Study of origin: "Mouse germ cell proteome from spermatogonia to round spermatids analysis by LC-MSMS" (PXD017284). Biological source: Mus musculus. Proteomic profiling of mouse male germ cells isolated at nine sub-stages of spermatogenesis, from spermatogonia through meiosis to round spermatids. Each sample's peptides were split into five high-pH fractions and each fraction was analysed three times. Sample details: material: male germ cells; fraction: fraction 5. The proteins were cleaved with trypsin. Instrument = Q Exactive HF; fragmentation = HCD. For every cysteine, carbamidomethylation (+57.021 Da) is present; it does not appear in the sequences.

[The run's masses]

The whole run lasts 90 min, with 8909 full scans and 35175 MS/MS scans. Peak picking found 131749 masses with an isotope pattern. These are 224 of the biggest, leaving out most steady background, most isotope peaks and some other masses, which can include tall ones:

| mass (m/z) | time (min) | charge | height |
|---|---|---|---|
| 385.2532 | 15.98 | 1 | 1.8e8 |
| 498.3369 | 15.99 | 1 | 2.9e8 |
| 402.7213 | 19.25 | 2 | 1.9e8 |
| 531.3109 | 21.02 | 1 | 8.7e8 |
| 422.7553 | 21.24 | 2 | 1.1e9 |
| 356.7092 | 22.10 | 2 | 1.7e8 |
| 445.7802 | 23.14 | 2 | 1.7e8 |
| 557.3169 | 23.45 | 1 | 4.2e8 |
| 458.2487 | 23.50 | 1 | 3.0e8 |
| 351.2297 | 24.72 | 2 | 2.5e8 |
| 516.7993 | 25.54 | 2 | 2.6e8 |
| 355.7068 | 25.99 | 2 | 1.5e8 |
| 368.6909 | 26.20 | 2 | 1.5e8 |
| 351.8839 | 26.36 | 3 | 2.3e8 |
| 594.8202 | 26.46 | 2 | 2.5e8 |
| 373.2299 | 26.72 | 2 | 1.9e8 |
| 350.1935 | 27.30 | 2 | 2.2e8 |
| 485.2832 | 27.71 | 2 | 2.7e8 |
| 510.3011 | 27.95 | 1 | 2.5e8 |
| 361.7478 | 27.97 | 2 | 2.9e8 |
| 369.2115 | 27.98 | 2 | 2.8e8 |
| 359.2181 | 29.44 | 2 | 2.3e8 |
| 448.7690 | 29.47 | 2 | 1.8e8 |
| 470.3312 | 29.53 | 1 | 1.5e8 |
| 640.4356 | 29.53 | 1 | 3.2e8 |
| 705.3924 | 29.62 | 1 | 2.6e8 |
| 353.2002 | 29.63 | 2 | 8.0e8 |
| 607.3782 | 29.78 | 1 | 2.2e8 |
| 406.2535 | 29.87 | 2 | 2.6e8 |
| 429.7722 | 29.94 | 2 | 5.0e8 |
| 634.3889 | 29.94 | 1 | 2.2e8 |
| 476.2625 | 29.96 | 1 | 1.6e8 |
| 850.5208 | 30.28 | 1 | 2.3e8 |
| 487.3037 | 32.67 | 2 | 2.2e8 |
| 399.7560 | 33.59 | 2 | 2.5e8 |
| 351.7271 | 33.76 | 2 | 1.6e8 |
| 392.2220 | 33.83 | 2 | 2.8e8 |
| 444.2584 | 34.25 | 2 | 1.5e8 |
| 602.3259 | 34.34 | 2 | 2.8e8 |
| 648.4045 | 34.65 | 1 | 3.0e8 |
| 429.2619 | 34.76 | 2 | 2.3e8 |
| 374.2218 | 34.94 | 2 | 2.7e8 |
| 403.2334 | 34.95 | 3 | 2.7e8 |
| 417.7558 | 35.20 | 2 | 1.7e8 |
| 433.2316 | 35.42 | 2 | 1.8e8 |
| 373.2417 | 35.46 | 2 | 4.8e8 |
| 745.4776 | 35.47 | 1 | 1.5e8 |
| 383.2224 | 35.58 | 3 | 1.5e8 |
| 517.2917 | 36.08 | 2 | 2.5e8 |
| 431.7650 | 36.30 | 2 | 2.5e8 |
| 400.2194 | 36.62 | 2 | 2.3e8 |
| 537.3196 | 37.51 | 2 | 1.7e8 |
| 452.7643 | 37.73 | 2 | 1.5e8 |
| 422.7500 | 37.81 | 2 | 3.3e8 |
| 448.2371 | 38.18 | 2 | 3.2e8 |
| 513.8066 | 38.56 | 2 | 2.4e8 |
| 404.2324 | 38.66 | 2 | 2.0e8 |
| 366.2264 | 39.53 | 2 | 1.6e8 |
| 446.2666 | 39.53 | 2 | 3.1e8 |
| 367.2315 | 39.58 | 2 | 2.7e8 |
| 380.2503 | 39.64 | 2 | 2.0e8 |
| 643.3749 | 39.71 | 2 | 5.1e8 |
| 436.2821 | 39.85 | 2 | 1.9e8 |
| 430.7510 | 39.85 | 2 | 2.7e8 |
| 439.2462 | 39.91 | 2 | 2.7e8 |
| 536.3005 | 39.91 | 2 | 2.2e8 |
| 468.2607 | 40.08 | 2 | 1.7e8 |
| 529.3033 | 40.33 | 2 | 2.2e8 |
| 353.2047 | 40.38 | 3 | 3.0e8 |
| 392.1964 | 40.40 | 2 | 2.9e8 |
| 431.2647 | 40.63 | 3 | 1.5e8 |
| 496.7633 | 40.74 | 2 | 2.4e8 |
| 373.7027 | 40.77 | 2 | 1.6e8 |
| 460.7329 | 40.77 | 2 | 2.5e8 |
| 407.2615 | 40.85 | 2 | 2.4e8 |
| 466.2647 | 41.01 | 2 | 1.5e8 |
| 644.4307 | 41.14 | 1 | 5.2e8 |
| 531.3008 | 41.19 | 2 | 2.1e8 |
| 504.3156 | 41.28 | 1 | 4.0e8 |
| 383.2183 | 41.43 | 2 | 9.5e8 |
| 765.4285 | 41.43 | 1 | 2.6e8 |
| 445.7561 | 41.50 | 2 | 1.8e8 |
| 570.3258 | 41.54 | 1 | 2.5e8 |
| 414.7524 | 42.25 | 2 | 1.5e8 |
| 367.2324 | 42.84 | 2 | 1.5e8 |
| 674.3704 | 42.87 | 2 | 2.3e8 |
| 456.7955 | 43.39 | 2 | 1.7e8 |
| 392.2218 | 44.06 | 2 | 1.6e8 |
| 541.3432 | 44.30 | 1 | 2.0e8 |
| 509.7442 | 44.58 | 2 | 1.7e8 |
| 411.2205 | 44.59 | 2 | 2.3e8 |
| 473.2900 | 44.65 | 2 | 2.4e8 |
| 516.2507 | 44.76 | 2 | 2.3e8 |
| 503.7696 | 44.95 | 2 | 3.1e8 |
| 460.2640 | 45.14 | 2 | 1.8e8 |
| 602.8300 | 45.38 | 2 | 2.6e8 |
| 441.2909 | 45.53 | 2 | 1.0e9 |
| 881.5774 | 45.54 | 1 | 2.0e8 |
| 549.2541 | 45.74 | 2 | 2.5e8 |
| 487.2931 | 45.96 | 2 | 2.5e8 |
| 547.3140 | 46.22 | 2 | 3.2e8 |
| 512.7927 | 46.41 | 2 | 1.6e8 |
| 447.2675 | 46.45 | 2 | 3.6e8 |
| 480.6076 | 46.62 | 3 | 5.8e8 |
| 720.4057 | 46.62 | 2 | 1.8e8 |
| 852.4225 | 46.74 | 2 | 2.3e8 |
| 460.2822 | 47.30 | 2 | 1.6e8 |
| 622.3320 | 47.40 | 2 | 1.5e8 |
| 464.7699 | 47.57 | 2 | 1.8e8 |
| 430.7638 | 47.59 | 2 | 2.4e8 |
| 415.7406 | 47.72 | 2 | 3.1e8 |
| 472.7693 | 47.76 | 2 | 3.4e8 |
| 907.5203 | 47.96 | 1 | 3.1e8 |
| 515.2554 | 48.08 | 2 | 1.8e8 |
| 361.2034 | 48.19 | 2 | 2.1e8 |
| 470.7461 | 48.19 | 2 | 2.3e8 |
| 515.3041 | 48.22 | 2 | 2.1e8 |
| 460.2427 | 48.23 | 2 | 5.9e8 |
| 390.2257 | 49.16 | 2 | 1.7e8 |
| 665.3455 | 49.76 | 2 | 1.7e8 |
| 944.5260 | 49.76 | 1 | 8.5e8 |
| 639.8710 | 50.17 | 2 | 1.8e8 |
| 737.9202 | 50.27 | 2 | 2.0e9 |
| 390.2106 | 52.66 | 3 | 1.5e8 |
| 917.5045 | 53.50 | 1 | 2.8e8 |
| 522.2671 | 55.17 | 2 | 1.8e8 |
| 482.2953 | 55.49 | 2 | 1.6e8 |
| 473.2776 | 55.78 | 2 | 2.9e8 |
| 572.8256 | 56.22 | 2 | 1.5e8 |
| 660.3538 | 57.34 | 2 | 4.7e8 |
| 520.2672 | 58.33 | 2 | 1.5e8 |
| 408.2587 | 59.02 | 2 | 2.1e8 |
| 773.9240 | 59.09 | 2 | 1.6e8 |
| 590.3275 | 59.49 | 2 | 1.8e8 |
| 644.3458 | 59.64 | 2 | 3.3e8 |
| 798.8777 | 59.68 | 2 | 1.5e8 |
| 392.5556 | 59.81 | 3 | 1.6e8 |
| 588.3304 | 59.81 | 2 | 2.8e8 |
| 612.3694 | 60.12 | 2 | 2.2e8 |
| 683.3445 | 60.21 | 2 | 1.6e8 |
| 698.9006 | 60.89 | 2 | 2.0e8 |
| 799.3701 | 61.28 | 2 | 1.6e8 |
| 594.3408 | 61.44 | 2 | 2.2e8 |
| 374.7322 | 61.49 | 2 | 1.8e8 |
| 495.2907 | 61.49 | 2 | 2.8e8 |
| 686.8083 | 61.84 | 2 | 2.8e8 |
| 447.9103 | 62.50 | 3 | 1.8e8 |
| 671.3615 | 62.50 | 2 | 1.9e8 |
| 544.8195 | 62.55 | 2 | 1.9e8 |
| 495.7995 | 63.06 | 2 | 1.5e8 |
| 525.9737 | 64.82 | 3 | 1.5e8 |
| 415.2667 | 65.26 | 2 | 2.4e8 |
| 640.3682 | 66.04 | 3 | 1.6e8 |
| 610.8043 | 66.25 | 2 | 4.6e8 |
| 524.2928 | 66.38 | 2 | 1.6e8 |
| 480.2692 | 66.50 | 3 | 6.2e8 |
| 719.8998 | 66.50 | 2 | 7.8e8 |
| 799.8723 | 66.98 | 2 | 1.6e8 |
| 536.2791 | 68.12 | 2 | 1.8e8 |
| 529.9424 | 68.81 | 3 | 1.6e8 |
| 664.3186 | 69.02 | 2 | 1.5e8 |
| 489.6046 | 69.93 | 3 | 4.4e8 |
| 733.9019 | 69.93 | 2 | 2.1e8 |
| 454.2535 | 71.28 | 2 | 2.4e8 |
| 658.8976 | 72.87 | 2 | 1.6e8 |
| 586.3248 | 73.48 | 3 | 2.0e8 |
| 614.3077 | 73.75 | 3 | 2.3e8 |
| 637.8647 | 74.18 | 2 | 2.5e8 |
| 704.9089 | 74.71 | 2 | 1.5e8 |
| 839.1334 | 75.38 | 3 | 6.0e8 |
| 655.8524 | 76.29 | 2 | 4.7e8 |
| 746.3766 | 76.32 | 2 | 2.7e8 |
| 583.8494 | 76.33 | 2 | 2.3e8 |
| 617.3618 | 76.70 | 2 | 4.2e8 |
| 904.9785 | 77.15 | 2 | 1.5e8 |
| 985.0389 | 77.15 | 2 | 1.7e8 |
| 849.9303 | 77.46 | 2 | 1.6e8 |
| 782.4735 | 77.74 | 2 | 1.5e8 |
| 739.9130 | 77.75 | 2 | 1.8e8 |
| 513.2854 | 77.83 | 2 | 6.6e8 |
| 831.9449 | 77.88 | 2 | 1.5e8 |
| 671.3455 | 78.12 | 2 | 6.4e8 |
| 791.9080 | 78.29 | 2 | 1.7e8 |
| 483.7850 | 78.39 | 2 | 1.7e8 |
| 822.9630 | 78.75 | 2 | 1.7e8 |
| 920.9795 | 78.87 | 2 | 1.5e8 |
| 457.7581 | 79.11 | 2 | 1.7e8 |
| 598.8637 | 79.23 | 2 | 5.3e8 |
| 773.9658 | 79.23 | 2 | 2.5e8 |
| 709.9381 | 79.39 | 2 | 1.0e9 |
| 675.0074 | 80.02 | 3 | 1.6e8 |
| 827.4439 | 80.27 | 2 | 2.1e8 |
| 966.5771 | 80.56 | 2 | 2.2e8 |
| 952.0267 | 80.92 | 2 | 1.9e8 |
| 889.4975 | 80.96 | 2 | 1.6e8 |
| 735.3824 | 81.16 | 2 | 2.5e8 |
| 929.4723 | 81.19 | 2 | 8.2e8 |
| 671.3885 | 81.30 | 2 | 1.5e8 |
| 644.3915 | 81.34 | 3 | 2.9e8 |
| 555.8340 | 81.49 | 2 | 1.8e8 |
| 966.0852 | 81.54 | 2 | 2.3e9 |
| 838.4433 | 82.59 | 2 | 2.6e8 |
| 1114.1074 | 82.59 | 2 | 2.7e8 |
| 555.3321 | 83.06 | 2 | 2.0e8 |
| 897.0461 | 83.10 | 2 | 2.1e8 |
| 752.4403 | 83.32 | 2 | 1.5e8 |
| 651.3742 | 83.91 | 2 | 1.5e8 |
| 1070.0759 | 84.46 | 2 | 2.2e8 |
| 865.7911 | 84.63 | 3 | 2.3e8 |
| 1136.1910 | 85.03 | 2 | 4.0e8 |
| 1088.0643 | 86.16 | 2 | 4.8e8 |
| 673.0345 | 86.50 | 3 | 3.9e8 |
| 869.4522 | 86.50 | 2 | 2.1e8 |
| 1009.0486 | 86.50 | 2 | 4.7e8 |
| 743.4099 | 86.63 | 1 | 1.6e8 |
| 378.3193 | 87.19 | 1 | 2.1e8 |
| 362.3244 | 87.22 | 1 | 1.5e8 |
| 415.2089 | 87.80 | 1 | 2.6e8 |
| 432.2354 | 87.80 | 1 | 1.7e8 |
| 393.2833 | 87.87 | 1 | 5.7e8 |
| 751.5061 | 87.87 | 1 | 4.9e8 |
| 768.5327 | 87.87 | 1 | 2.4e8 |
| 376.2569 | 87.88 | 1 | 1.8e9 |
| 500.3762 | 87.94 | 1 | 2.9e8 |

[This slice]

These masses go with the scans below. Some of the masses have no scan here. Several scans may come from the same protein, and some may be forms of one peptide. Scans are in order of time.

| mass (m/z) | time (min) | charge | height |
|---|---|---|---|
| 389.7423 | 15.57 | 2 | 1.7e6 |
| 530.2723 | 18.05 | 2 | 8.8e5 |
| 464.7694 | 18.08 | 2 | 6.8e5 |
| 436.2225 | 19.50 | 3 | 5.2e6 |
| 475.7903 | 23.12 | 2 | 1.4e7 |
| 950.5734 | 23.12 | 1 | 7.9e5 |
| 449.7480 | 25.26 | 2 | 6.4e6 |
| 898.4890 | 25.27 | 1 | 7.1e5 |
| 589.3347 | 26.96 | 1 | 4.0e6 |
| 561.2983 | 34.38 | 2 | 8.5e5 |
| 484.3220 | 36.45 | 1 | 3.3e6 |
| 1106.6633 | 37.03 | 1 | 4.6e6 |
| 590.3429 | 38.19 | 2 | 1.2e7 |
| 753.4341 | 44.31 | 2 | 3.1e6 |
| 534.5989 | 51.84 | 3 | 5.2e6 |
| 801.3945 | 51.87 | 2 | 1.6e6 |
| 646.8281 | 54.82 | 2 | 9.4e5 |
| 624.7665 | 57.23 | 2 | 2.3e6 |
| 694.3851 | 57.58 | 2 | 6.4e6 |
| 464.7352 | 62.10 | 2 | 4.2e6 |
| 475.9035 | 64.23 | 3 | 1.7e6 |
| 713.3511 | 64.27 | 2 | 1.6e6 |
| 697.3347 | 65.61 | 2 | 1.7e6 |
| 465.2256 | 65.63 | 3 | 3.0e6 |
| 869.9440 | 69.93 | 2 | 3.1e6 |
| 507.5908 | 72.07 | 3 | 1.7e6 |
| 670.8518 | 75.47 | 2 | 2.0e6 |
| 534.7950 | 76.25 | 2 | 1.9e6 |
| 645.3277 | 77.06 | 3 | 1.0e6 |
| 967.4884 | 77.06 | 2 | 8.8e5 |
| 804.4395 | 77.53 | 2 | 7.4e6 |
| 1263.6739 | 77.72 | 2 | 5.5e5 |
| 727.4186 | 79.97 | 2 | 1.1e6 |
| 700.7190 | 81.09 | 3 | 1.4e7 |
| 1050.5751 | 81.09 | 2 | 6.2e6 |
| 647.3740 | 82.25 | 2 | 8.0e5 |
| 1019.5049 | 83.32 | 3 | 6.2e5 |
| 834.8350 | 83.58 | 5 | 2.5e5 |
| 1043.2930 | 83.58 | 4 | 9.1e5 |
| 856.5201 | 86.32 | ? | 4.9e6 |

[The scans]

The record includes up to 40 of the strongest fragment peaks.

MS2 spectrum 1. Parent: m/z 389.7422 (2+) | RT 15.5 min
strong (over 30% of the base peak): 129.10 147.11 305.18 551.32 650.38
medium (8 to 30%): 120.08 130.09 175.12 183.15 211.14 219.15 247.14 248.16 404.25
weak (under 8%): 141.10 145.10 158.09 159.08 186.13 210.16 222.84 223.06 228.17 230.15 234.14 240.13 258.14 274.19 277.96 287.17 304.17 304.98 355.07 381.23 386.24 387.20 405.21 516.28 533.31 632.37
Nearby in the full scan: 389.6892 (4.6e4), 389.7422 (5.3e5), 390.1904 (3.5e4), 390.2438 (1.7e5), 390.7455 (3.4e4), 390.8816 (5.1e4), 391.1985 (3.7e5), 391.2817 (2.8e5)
Assignment: KVFVGTK
Match confidence: confident
Source protein: a variant or close relative of Small ribosomal subunit protein eS4 (Rps4x, P62702)
Interpreted peaks: {"F immonium": 120.08, "y1-H2O": 129.10, "y1-NH3": 130.09, "y1": 147.11, "internal GT": 159.08, "b2-H2O": 210.16, "b2-NH3": 211.14, "internal VF-CO": 219.15, "b2": 228.17, "y2-H2O": 230.15, "internal VGT-H2O": 240.13, "internal VF": 247.14, "y2": 248.16, "internal VGT": 258.14, "y3-H2O": 287.17, "internal FVG": 304.17, "y3": 305.18, "precursor-NH3(2+)": 381.23, "y4-H2O": 386.24, "y4": 404.25, "internal FVGT": 405.21, "y5-H2O": 533.31, "y5": 551.32, "b6": 632.37, "y6": 650.38}

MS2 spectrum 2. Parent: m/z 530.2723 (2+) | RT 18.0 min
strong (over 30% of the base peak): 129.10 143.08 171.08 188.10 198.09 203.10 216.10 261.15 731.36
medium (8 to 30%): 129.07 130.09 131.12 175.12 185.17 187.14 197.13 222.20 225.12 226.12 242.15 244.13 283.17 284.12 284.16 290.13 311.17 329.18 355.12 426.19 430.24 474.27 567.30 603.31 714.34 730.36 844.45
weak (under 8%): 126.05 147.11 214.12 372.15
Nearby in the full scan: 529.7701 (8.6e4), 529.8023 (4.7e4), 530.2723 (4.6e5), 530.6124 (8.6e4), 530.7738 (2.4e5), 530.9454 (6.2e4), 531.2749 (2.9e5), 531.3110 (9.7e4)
Assignment: NTLQENVNK
Match confidence: confident
Source protein: Exportin-5 (Xpo5, Q924C1)
Interpreted peaks: {"y1-H2O": 129.10, "y1-NH3": 130.09, "y1": 147.11, "a2": 188.10, "b2-H2O": 198.09, "internal NV": 214.12, "b2": 216.10, "internal LQ": 242.15, "y2-NH3": 244.13, "y2": 261.15, "b3-H2O": 311.17, "b3": 329.18, "internal QEN": 372.15, "y4": 474.27, "y5": 603.31, "y6-NH3": 714.34, "y6": 731.36, "y7": 844.45}

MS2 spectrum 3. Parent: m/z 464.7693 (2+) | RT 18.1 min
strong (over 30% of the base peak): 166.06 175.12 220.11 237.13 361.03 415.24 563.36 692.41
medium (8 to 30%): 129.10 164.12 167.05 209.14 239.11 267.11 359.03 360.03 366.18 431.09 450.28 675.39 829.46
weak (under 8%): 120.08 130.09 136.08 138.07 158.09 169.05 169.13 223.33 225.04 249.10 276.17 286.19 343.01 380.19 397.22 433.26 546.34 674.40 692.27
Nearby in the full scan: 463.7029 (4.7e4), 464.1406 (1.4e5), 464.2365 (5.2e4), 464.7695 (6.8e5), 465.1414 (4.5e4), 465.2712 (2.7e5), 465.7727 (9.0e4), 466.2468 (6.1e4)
Assignment: VHEIFKR
Match confidence: confident
Source protein: DNA-directed RNA polymerase II subunit RPB1 (Polr2a, P08775)
Interpreted peaks: {"F immonium": 120.08, "y1-NH3": 158.09, "y1": 175.12, "a2": 209.14, "b2": 237.13, "internal HE-CO": 239.11, "internal HE-H2O": 249.10, "internal HE": 267.11, "internal FK": 276.17, "y2-NH3": 286.19, "b3": 366.18, "internal HEI": 380.19, "y6(2+)": 415.24, "y3-NH3": 433.26, "y3": 450.28, "y4-NH3": 546.34, "y4": 563.36, "y5-H2O": 674.40, "y5-NH3": 675.39, "y5": 692.41, "y6": 829.46}

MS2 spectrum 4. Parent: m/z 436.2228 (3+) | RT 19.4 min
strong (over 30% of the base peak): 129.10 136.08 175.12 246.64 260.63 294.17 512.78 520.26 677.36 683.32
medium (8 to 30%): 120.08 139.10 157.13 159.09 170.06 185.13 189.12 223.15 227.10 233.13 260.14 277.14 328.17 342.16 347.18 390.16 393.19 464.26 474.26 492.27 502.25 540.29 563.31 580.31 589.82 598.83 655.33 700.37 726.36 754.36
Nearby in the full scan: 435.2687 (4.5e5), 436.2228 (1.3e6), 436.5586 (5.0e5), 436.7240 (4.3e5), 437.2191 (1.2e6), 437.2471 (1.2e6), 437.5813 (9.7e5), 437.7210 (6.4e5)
Assignment: HINHQPYLER
Match confidence: likely
Source protein: Probable ATP-dependent RNA helicase DDX17 (Ddx17, Q501J6), if the peptide is right
Interpreted peaks: {"Y immonium": 136.08, "y1": 175.12, "a2": 223.15, "b3-H2O": 347.18, "a4": 474.26, "b4": 502.25, "y8-NH3(2+)": 520.26, "y4": 580.31, "y5": 677.36}

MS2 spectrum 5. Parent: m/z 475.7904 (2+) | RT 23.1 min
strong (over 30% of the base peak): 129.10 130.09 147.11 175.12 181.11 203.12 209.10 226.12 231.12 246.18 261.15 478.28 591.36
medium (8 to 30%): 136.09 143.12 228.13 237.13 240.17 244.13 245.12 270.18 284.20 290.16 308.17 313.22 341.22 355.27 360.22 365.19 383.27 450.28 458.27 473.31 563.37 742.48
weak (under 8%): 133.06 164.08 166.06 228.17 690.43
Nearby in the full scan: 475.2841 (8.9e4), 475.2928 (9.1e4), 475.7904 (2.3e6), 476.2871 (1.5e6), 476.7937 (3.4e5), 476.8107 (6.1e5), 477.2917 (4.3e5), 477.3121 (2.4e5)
Assignment: HAVGIIVNK
Match confidence: confident
Source protein: Large ribosomal subunit protein eL21 (Rpl21, O09167)
Interpreted peaks: {"y1-H2O": 129.10, "y1-NH3": 130.09, "y1": 147.11, "a2": 181.11, "b2": 209.10, "internal AVG": 228.13, "y2-NH3": 244.13, "y2": 261.15, "internal VGI": 270.18, "internal GII": 284.20, "b3-H2O": 290.16, "b3": 308.17, "internal AVGI": 341.22, "y3": 360.22, "b4": 365.19, "a5": 450.28, "y4": 473.31, "b5": 478.28, "a6": 563.37, "b6": 591.36, "b7": 690.43, "y7": 742.48}

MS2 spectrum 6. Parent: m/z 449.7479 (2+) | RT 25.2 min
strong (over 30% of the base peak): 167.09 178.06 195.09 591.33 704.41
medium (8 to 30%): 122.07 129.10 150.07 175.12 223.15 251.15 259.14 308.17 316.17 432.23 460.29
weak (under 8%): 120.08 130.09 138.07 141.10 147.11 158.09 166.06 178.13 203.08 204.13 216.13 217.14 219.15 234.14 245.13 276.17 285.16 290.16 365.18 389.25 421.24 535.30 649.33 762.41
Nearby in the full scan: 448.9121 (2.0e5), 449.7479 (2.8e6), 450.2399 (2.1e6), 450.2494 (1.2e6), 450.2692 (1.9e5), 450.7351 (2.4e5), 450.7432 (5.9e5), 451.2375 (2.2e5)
Assignment: GHLMAITR
Match confidence: confident
Source protein: DNA-directed RNA polymerase II subunit RPB1 (Polr2a, P08775)
Interpreted peaks: {"y1-NH3": 158.09, "a2": 167.09, "y1": 175.12, "b2": 195.09, "internal MA": 203.08, "internal LM-CO": 217.14, "internal HL-CO": 223.15, "internal LM": 245.13, "internal HL": 251.15, "y2-NH3": 259.14, "y2": 276.17, "b3-H2O": 290.16, "b3": 308.17, "internal LMA": 316.17, "y3": 389.25, "y7(2+)": 421.24, "y4": 460.29, "y5": 591.33, "y6": 704.41}

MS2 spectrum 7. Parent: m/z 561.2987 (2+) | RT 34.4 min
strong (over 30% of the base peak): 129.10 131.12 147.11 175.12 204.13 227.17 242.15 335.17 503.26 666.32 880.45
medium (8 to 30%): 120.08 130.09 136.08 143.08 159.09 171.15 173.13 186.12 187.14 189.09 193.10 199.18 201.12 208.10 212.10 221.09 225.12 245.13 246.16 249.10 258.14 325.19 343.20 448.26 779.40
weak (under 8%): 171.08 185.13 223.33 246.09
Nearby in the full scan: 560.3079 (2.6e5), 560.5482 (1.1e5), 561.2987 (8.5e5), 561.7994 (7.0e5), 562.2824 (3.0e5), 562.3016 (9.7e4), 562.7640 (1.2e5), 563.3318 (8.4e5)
Assignment: LQTIYGAEAR
Match confidence: confident
Source protein: Succinate dehydrogenase [ubiquinone] flavoprotein subunit, mitochondrial (Sdha, Q8K2B3)
Interpreted peaks: {"Y immonium": 136.08, "y1": 175.12, "internal YG-CO": 193.10, "internal YG": 221.09, "b2-NH3": 225.12, "b2": 242.15, "y2": 246.16, "b3-H2O": 325.19, "b3": 343.20, "y5": 503.26, "y6": 666.32, "y7": 779.40, "y8": 880.45}

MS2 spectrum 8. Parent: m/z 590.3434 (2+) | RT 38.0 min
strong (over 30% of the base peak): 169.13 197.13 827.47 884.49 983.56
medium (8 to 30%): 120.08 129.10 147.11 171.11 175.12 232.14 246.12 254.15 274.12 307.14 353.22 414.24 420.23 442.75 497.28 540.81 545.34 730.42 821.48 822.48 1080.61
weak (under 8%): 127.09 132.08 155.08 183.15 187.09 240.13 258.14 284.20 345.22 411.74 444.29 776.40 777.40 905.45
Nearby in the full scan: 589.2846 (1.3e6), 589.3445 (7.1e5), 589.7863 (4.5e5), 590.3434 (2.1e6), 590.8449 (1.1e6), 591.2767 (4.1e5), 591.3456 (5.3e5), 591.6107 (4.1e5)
Assignment: VPVGPGQTVIGR
Match confidence: confident
Source protein: Aprataxin and PNK-like factor (Aplf, Q9D842)
Interpreted peaks: {"internal GP-CO": 127.09, "internal GP": 155.08, "a2": 169.13, "internal IG": 171.11, "y1": 175.12, "b2": 197.13, "y2": 232.14, "internal PVG": 254.15, "y3": 345.22, "b4": 353.22, "y8(2+)": 414.24, "y9(2+)": 442.75, "y4": 444.29, "y11(2+)": 540.81, "y5": 545.34, "y7": 730.42, "y8": 827.47, "y9": 884.49, "y10": 983.56, "y11": 1080.61}

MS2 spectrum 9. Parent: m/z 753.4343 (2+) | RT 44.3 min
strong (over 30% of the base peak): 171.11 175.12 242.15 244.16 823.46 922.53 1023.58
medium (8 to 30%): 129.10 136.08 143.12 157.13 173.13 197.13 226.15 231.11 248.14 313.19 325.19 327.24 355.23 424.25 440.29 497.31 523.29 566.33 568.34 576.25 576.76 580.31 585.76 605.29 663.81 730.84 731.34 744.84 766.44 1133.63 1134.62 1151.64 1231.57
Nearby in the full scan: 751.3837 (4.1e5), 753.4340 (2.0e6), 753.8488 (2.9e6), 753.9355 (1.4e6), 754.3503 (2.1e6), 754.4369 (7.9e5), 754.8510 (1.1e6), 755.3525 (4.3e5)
Assignment: VAALQTVGPTAGPVPK
Match confidence: confident
Source protein: Uncharacterized protein KIAA2013 (Kiaa2013, Q91X21)
Interpreted peaks: {"y1-H2O": 129.10, "a2": 143.12, "b2": 171.11, "internal PV": 197.13, "y2-H2O": 226.15, "b3": 242.15, "y2": 244.16, "internal ALQ": 313.19, "internal AGPV": 325.19, "a4": 327.24, "b4": 355.23, "y4": 440.29, "y5": 497.31, "internal PTAGPV": 523.29, "b6-H2O": 566.33, "y6": 568.34, "y8": 766.44, "y9": 823.46, "y10": 922.53, "y11": 1023.58, "y12-H2O": 1133.63, "y12-NH3": 1134.62, "y12": 1151.64}

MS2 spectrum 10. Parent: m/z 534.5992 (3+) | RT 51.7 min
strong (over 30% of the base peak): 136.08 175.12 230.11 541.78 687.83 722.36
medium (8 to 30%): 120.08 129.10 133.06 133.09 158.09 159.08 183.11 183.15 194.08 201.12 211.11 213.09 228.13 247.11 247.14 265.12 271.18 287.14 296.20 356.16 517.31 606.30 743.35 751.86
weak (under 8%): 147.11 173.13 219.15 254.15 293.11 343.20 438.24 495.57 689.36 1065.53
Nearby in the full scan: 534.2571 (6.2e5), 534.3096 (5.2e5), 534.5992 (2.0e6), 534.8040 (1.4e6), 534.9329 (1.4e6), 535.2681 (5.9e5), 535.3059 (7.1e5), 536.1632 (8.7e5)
Assignment: VQYEGFRPGMYVR
Match confidence: confident
Source protein: MKIAA0187 protein (Bms1, Q6ZQH0)
Interpreted peaks: {"F immonium": 120.08, "Y immonium": 136.08, "y1-NH3": 158.09, "y1": 175.12, "b2-NH3": 211.11, "b2": 228.13, "internal YE-CO": 265.12, "internal YE": 293.11, "y9(2+)": 541.78, "y10(2+)": 606.30, "y11(2+)": 687.83, "y6": 722.36, "y12-NH3(2+)": 743.35, "y12(2+)": 751.86, "y9-NH3": 1065.53}

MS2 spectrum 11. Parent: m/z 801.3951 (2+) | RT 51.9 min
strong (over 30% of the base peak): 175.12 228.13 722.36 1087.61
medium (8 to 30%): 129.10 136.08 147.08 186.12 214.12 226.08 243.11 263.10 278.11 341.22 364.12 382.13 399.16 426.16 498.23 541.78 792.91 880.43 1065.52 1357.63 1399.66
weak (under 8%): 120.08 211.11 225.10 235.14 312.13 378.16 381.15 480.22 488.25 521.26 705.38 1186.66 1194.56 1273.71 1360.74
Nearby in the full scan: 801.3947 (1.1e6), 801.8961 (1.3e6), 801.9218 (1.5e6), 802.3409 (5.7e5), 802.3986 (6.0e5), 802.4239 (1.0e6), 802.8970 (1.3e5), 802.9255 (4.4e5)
Same neutral mass as scan 10, at another charge and at about the same time. The peaks in common include that scan's b2, y1, y6 and y9(2+).
Assignment: VQYEGFRPGMYVR
Match confidence: probable
Source protein: MKIAA0187 protein (Bms1, Q6ZQH0)
Interpreted peaks: {"F immonium": 120.08, "Y immonium": 136.08, "y1": 175.12, "b2-NH3": 211.11, "b2": 228.13, "y9(2+)": 541.78, "y6": 722.36, "b7": 880.43, "y9-NH3": 1065.52, "y11-NH3": 1357.63}

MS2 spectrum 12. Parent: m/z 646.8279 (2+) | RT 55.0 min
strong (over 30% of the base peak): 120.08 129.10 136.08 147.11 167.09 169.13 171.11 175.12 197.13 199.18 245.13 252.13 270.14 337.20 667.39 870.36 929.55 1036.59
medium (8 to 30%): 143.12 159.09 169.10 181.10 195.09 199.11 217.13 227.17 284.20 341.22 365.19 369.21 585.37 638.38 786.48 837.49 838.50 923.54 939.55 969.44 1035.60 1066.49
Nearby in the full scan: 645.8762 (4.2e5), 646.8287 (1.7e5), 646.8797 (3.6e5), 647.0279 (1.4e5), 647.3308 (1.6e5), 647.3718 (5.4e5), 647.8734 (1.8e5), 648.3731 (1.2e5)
Assignment: LLPVMDQDYAK
Match confidence: likely
Source protein: ER membrane protein complex subunit 1 (Emc1, Q8C7X2), if the peptide is right
Interpreted peaks: {"y1-H2O": 129.10, "Y immonium": 136.08, "y1": 147.11, "a2": 199.18, "b2": 227.17, "y7": 870.36, "y8": 969.44, "y9": 1066.49}

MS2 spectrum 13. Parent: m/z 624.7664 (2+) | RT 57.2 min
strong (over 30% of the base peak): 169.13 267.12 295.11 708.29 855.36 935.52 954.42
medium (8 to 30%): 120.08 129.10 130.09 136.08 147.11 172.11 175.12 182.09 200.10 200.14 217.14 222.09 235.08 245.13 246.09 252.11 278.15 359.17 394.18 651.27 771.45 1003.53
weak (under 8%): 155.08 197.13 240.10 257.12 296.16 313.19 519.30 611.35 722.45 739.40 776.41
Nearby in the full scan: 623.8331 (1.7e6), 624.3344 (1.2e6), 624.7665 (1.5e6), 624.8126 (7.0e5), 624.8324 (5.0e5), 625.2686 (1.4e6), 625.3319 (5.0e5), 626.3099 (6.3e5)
Assignment: MYVFGGMCGAR
Match confidence: confident
Source protein: Host cell factor 2 (Hcfc2, Q9D968)
Interpreted peaks: {"F immonium": 120.08, "Y immonium": 136.08, "y1": 175.12, "internal GGM": 246.09, "a2": 267.12, "b2": 295.11, "b3": 394.18, "y6": 651.27, "y7": 708.29, "y8": 855.36, "y9": 954.42}

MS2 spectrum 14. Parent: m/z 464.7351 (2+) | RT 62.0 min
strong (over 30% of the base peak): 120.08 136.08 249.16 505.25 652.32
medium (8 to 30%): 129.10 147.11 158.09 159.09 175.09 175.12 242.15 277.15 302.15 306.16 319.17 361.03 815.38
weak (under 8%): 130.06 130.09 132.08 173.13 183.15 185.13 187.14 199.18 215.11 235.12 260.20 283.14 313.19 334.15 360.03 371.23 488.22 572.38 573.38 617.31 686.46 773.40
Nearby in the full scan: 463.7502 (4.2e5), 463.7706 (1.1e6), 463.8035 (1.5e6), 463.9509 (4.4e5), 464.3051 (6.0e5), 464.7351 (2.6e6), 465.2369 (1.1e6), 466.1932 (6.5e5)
Assignment: LYFWSGR
Match confidence: confident
Source protein: Host cell factor 2 (Hcfc2, Q9D968)
Interpreted peaks: {"F immonium": 120.08, "Y immonium": 136.08, "y1-NH3": 158.09, "W immonium": 159.09, "y1": 175.12, "y2-NH3": 215.11, "a2": 249.16, "b2": 277.15, "y3-NH3": 302.15, "internal FW-CO": 306.16, "y3": 319.17, "internal FW": 334.15, "y4-NH3": 488.22, "y4": 505.25, "y5": 652.32, "y6": 815.38}

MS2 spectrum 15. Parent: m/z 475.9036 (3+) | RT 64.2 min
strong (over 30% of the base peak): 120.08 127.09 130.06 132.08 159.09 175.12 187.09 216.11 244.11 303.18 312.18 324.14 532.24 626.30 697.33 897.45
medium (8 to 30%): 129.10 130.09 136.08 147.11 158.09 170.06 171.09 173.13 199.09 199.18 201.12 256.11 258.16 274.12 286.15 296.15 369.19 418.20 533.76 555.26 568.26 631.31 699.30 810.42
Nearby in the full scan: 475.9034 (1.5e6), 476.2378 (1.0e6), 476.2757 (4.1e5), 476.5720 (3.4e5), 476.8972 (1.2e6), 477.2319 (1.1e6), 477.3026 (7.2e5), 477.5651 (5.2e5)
Assignment: GWVWSLAAQDHR
Match confidence: confident
Source protein: F-box/WD repeat-containing protein 9 (Fbxw9, F8VPX2)
Interpreted peaks: {"y1-NH3": 158.09, "W immonium": 159.09, "internal SL-CO": 173.13, "y1": 175.12, "internal SL": 201.12, "a2": 216.11, "b2": 244.11, "internal WS-H2O": 256.11, "internal WV-CO": 258.16, "internal WS": 274.12, "internal WV": 286.15, "y2": 312.18, "y9-NH3(2+)": 533.76, "y4": 555.26, "y5": 626.30, "y6": 697.33, "y7": 810.42, "y8": 897.45}

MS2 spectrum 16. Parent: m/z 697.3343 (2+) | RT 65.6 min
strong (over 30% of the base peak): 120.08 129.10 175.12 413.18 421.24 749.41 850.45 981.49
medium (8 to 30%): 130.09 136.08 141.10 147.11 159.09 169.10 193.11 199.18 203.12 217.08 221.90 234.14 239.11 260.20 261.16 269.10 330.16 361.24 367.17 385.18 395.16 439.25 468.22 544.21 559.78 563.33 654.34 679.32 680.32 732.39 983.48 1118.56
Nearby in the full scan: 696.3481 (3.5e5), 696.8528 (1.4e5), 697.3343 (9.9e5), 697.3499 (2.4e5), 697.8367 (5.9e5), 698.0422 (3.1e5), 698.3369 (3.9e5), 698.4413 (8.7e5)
Assignment: SSTHMTWGALFR
Match confidence: confident
Source protein: Exportin-5 (Xpo5, Q924C1)
Interpreted peaks: {"F immonium": 120.08, "W immonium": 159.09, "y1": 175.12, "internal TH": 239.11, "internal HM": 269.10, "a4": 385.18, "b4-H2O": 395.16, "b4": 413.18, "y9(2+)": 559.78, "y5": 563.33, "y6-NH3": 732.39, "y6": 749.41, "y7": 850.45, "y8": 981.49, "y9": 1118.56}

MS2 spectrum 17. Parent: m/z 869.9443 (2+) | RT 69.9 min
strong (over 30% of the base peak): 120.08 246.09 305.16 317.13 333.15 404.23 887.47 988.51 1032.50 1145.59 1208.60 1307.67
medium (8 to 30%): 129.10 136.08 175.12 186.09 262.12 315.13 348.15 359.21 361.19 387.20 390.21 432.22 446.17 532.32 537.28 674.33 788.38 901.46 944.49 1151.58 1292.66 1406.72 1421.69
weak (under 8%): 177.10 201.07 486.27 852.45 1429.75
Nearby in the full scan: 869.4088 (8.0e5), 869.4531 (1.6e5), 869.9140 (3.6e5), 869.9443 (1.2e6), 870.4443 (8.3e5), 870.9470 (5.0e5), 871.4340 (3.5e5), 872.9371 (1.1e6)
Assignment: AGGFVVGYTPSGNPIFR
Match confidence: confident
Source protein: Exportin-5 (Xpo5, Q924C1)
Interpreted peaks: {"F immonium": 120.08, "Y immonium": 136.08, "y1": 175.12, "b3": 186.09, "internal GGF": 262.12, "y2-NH3": 305.16, "b4": 333.15, "internal GGFV": 361.19, "a5": 404.23, "b5": 432.22, "y4": 532.32, "y8": 887.47, "y9": 988.51, "y10": 1151.58, "y11": 1208.60, "y12": 1307.67, "y13": 1406.72}

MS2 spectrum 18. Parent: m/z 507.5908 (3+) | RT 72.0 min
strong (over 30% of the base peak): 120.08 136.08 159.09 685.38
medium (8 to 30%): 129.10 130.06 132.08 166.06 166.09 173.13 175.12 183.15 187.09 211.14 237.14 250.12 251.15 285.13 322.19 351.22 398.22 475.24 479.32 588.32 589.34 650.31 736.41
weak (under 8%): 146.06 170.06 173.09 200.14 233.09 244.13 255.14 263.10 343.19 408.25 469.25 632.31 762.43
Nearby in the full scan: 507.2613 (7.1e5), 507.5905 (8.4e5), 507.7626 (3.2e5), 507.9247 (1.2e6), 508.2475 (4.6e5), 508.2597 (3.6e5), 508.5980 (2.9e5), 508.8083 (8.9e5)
Assignment: KDAATYWPLNWR
Match confidence: confident
Source protein: Putative E3 ubiquitin-protein ligase UBR7 (Ubr7, Q8BU04)
Interpreted peaks: {"Y immonium": 136.08, "W immonium": 159.09, "internal AT": 173.09, "y1": 175.12, "internal PL-CO": 183.15, "internal PL": 211.14, "b2": 244.13, "y5(2+)": 343.19, "y3": 475.24, "y4": 588.32, "b6-H2O": 632.31, "b6": 650.31, "y5": 685.38}

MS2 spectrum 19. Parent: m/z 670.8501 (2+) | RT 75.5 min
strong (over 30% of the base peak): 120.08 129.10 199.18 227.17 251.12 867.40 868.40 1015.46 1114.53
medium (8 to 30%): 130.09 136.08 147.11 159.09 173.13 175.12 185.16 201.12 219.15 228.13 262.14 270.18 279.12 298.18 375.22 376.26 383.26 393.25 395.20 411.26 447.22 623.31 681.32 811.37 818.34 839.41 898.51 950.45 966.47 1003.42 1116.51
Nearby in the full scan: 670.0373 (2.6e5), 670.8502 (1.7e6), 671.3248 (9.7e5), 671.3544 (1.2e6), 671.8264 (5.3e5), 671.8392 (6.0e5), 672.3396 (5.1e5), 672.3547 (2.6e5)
Assignment: ILVFGGMVEYGR
Match confidence: confident
Source protein: Host cell factor 2 (Hcfc2, Q9D968)
Interpreted peaks: {"F immonium": 120.08, "Y immonium": 136.08, "y1": 175.12, "a2": 199.18, "b2": 227.17, "y3": 395.20, "y5": 623.31, "y7": 811.37, "y8": 868.40, "y9": 1015.46, "y10": 1114.53}

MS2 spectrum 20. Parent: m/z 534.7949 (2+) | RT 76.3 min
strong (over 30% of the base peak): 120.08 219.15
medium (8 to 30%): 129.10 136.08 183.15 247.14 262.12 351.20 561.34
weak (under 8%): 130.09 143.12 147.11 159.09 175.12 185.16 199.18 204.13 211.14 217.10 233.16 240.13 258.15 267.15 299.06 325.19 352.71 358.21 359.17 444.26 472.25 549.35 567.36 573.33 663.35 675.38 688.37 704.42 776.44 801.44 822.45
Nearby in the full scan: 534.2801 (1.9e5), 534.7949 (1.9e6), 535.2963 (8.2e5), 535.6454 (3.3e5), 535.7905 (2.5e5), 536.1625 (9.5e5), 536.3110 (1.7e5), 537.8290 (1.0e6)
Assignment: FVFNPIFGK
Match confidence: confident
Source protein: ER membrane protein complex subunit 1 (Emc1, Q8C7X2)
Interpreted peaks: {"F immonium": 120.08, "y1-H2O": 129.10, "y1-NH3": 130.09, "y1": 147.11, "internal PI-CO": 183.15, "y2": 204.13, "internal PI": 211.14, "a2": 219.15, "b2": 247.14, "internal FN": 262.12, "internal NPI": 325.19, "y3": 351.20, "internal PIF": 358.21, "internal FNP": 359.17, "internal FNPI": 472.25, "y5": 561.34, "y6": 675.38, "y7": 822.45}

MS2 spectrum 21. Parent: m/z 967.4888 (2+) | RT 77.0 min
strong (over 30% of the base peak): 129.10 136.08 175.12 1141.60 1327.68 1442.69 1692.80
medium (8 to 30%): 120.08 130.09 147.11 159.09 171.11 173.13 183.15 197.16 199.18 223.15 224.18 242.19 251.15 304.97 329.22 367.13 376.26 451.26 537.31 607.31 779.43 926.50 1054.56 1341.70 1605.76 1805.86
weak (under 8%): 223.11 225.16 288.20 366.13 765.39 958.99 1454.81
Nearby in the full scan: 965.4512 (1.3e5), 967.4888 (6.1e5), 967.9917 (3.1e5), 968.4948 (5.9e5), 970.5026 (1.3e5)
Assignment: KLSYDWSQFNTLYLR
Match confidence: confident
Source protein: Complex I intermediate-associated protein 30, mitochondrial (Ndufaf1, Q9CWX2)
Interpreted peaks: {"F immonium": 120.08, "Y immonium": 136.08, "W immonium": 159.09, "y1": 175.12, "b2-H2O": 224.18, "b2-NH3": 225.16, "b2": 242.19, "y2": 288.20, "b3": 329.22, "internal SYD": 366.13, "y3": 451.26, "b5": 607.31, "y6": 779.43, "y7": 926.50, "y8": 1054.56, "y9": 1141.60, "y10": 1327.68, "y11": 1442.69, "y12": 1605.76, "y13": 1692.80, "y14": 1805.86}

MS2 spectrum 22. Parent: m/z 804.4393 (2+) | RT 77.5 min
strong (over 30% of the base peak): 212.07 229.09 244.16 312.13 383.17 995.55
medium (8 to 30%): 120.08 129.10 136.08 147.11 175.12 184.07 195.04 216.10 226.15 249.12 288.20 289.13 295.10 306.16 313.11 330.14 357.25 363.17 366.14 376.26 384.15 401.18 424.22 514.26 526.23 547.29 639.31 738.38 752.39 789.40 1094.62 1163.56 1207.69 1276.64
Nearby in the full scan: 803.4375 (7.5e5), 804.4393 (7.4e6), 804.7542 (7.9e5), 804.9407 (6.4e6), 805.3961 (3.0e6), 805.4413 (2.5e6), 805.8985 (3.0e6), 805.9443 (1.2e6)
Assignment: NNTALVSQFYLLPK
Match confidence: confident
Source protein: Host cell factor 2 (Hcfc2, Q9D968)
Interpreted peaks: {"F immonium": 120.08, "y1-H2O": 129.10, "Y immonium": 136.08, "y1": 147.11, "b2-NH3": 212.07, "internal NT": 216.10, "y2-H2O": 226.15, "b2": 229.09, "y2": 244.16, "b3-H2O": 312.13, "b3-NH3": 313.11, "b3": 330.14, "y3": 357.25, "internal SQF": 363.17, "b4-H2O": 383.17, "b4-NH3": 384.15, "b4": 401.18, "internal FYL": 424.22, "b5": 514.26, "internal SQFY": 526.23, "y8": 995.55, "y9": 1094.62}
Probably co-isolated: WFLTCINQPQFR, 2+, precursor 805.40. Ions: y1 175.12, y4 547.29, y6 789.40, y9 1163.56, y10 1276.64

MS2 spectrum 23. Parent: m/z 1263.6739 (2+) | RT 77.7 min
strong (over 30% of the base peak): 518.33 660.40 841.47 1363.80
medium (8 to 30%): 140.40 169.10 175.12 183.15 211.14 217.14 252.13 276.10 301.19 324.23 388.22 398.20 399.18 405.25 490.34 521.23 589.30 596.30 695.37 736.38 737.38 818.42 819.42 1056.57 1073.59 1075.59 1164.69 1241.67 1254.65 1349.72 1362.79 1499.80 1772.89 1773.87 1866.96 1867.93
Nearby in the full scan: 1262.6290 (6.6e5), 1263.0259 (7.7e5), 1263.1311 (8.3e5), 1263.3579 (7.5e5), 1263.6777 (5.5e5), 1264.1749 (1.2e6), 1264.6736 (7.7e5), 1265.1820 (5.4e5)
Assignment: MIVTPQSNRPVMGIVQDTLTAVR
Match confidence: possible
Source protein: DNA-directed RNA polymerase II subunit RPB1 (Polr2a, P08775), if the peptide is right
Interpreted peaks: {"y1": 175.12, "a2": 217.14, "y6": 660.40, "precursor-H2O(2+)": 1254.65, "y14": 1499.80, "b17": 1866.96}

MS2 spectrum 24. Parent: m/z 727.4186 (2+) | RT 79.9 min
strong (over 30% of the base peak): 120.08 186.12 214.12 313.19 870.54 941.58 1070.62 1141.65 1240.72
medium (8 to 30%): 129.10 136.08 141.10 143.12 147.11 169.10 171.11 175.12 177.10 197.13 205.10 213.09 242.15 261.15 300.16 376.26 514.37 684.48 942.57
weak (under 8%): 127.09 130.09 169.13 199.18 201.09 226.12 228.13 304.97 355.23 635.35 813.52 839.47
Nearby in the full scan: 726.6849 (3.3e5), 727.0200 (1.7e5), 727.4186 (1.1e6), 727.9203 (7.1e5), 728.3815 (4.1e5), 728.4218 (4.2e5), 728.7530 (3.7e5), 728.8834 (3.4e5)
Assignment: NVVAEAGEAVLLLR
Match confidence: confident
Source protein: Uncharacterized protein KIAA2013 (Kiaa2013, Q91X21)
Interpreted peaks: {"internal VA-CO": 143.12, "internal VA": 171.11, "y1": 175.12, "a2": 186.12, "internal AE": 201.09, "b2": 214.12, "internal VAE": 300.16, "b3": 313.19, "y4": 514.37, "y6": 684.48, "y7": 813.52, "y8": 870.54, "y9": 941.58, "y10": 1070.62, "y11": 1141.65, "y12": 1240.72}

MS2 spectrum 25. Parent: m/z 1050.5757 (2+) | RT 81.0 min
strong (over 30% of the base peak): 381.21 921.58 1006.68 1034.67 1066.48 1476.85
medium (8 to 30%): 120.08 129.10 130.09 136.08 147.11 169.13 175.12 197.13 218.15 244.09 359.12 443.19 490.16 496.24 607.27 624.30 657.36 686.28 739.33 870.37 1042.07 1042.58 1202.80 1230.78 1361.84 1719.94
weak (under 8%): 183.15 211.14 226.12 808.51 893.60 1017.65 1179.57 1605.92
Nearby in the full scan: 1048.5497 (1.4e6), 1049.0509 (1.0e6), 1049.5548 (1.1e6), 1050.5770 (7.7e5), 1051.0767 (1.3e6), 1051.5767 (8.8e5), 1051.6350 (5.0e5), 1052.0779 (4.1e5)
Assignment: RPILQSLLLPVMDQDYAK
Match confidence: confident
Source protein: ER membrane protein complex subunit 1 (Emc1, Q8C7X2)
Interpreted peaks: {"y1-H2O": 129.10, "y1-NH3": 130.09, "Y immonium": 136.08, "y1": 147.11, "internal PV-CO": 169.13, "internal PI-CO": 183.15, "internal PV": 197.13, "internal PI": 211.14, "y2": 218.15, "internal DQ": 244.09, "internal DQD": 359.12, "y3": 381.21, "internal PVMD": 443.19, "internal MDQD": 490.16, "y4": 496.24, "y5-NH3": 607.27, "y5": 624.30, "internal PVMDQD": 686.28, "y6": 739.33, "b7": 808.51, "y7": 870.37, "a8": 893.60, "b8": 921.58, "a9": 1006.68, "b9-NH3": 1017.65, "b9": 1034.67, "precursor-NH3(2+)": 1042.07, "y9": 1066.48, "y10": 1179.57, "a11": 1202.80, "b11": 1230.78, "b12": 1361.84, "b13": 1476.85, "b15": 1719.94}

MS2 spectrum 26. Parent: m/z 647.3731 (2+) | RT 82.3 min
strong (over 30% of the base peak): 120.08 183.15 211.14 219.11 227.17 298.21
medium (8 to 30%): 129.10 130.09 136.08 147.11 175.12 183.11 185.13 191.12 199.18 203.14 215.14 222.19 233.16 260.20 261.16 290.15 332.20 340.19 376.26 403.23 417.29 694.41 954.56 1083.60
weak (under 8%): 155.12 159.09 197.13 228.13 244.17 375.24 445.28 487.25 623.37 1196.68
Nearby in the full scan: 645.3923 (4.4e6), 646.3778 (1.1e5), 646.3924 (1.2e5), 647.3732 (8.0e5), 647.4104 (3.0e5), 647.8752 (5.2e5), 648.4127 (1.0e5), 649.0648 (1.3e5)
Assignment: PIEFLASYLLK
Match confidence: confident
Source protein: Protein dpy-30 homolog (Dpy30, Q99LT0)
Interpreted peaks: {"F immonium": 120.08, "y1-H2O": 129.10, "y1-NH3": 130.09, "Y immonium": 136.08, "y1": 147.11, "a2": 183.15, "internal LA": 185.13, "internal LL-CO": 199.18, "b2": 211.14, "internal LL": 227.17, "internal FL-CO": 233.16, "y2": 260.20, "internal FL": 261.16, "internal FLA": 332.20, "b3": 340.19, "b4": 487.25, "y5": 623.37, "y6": 694.41, "y8": 954.56, "y9": 1083.60, "y10": 1196.68}

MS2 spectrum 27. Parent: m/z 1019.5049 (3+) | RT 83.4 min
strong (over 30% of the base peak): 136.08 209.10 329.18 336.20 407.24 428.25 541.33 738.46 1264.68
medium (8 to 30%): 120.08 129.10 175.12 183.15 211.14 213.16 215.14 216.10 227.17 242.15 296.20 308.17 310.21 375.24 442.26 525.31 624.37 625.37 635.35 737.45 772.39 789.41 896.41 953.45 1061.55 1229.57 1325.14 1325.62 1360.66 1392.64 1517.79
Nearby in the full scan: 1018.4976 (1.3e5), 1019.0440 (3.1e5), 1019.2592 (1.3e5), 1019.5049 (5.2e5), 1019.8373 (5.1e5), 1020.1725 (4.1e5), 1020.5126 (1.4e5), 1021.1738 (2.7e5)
Assignment: no confident match

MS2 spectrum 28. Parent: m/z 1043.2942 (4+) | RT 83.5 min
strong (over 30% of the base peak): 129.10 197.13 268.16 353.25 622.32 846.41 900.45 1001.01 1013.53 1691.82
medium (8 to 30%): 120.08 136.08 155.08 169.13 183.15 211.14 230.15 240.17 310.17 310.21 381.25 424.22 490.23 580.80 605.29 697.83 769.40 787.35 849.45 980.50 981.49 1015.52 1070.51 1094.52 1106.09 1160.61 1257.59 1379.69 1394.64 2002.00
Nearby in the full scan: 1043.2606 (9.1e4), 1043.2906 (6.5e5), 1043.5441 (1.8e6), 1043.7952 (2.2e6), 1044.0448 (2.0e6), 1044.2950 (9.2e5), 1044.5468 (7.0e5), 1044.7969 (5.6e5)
Assignment: LPGISETAMIFAGVDVTKEPIPVLPTVHYNMGGIPTNYK
Match confidence: probable
Source protein: Succinate dehydrogenase [ubiquinone] flavoprotein subunit, mitochondrial (Sdha, Q8K2B3)
Interpreted peaks: {"F immonium": 120.08, "y1-H2O": 129.10, "Y immonium": 136.08, "internal PG": 155.08, "internal PV-CO": 169.13, "a2": 183.15, "internal PV": 197.13, "b2": 211.14, "internal TK": 230.15, "a3": 240.17, "b3": 268.16, "y2": 310.17, "internal IPV": 310.21, "a4": 353.25, "b4": 381.25, "y3": 424.22, "y5-NH3": 605.29, "y5": 622.32, "y12(2+)": 697.83, "b8": 769.40, "y15(2+)": 846.41, "y8": 849.45, "b9": 900.45, "y18(2+)": 1001.01, "b10": 1013.53, "y10": 1094.52, "y20(2+)": 1106.09, "b11": 1160.61, "y11": 1257.59, "y12": 1394.64, "y15": 1691.82}

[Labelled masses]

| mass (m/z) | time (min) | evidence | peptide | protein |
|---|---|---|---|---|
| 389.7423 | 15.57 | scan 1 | KVFVGTK | a variant or close relative of Rps4x |
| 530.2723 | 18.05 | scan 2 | NTLQENVNK | Xpo5 |
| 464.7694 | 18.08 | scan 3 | VHEIFKR | Polr2a |
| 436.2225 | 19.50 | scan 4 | HINHQPYLER (uncertain) | Ddx17, if the peptide is right |
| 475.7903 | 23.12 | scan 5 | HAVGIIVNK | Rpl21 |
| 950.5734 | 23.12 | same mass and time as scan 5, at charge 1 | HAVGIIVNK | Rpl21 |
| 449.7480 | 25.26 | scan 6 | GHLMAITR | Polr2a |
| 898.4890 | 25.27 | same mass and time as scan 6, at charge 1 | GHLMAITR | Polr2a |
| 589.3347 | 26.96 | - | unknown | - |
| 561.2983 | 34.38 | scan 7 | LQTIYGAEAR | Sdha |
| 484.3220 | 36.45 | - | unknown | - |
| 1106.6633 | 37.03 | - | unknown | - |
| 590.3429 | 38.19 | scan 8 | VPVGPGQTVIGR | Aplf |
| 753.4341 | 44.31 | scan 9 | VAALQTVGPTAGPVPK | Kiaa2013 |
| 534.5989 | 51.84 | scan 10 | VQYEGFRPGMYVR | Bms1 |
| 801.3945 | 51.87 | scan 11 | VQYEGFRPGMYVR | Bms1 |
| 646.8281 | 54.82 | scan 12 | LLPVMDQDYAK (uncertain) | Emc1, if the peptide is right |
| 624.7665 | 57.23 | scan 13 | MYVFGGMCGAR | Hcfc2 |
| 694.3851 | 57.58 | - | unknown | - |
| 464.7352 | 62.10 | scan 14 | LYFWSGR | Hcfc2 |
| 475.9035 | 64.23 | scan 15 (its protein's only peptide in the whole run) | GWVWSLAAQDHR | Fbxw9 (rests on one peptide) |
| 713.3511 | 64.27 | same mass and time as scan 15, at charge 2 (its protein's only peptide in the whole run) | GWVWSLAAQDHR | Fbxw9 (rests on one peptide) |
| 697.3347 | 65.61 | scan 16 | SSTHMTWGALFR | Xpo5 |
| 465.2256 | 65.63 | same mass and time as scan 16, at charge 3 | SSTHMTWGALFR | Xpo5 |
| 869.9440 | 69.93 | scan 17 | AGGFVVGYTPSGNPIFR | Xpo5 |
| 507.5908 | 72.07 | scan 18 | KDAATYWPLNWR | Ubr7 |
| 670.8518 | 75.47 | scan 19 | ILVFGGMVEYGR | Hcfc2 |
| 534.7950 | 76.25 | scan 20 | FVFNPIFGK | Emc1 |
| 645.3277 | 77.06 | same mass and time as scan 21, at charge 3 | KLSYDWSQFNTLYLR | Ndufaf1 |
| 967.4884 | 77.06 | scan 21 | KLSYDWSQFNTLYLR | Ndufaf1 |
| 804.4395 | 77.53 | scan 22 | NNTALVSQFYLLPK | Hcfc2 |
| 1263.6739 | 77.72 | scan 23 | MIVTPQSNRPVMGIVQDTLTAVR (uncertain) | Polr2a, if the peptide is right |
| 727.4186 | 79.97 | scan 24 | NVVAEAGEAVLLLR | Kiaa2013 |
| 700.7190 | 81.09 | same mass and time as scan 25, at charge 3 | RPILQSLLLPVMDQDYAK | Emc1 |
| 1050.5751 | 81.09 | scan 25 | RPILQSLLLPVMDQDYAK | Emc1 |
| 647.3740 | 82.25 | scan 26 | PIEFLASYLLK | Dpy30 |
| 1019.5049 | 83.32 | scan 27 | unknown | - |
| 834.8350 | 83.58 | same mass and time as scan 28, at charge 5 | LPGISETAMIFAGVDVTKEPIPVLPTVHYNMGGIPTNYK | Sdha |
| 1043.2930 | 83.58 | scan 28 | LPGISETAMIFAGVDVTKEPIPVLPTVHYNMGGIPTNYK | Sdha |
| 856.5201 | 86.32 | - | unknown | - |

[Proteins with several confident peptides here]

- Scans 2, 16 and 17: 3 peptides of Exportin-5 (Xpo5, Q924C1). These scans cover residues 195-203, 369-380 and 746-762 of its 1204 residues.
- Scans 3 and 6: 2 peptides of DNA-directed RNA polymerase II subunit RPB1 (Polr2a, P08775). These scans cover residues 221-227 and 1409-1416 of its 1970 residues. Scan 23 may belong here too.
- Scans 7 and 28: 2 peptides of Succinate dehydrogenase [ubiquinone] flavoprotein subunit, mitochondrial (Sdha, Q8K2B3). These scans cover residues 380-418 and 576-585 of its 664 residues.
- Scans 9 and 24: 2 peptides of Uncharacterized protein KIAA2013 (Kiaa2013, Q91X21). These scans cover residues 132-145 and 215-230 of its 634 residues.
- Scans 13, 14, 19 and 22: 4 peptides of Host cell factor 2 (Hcfc2, Q9D968). These scans cover residues 84-95, 208-218, 327-333 and 535-548 of its 722 residues.
- Scans 20 and 25: 2 peptides of ER membrane protein complex subunit 1 (Emc1, Q8C7X2). These scans cover residues 606-614 and 625-642 of its 997 residues. Scan 12 may belong here too.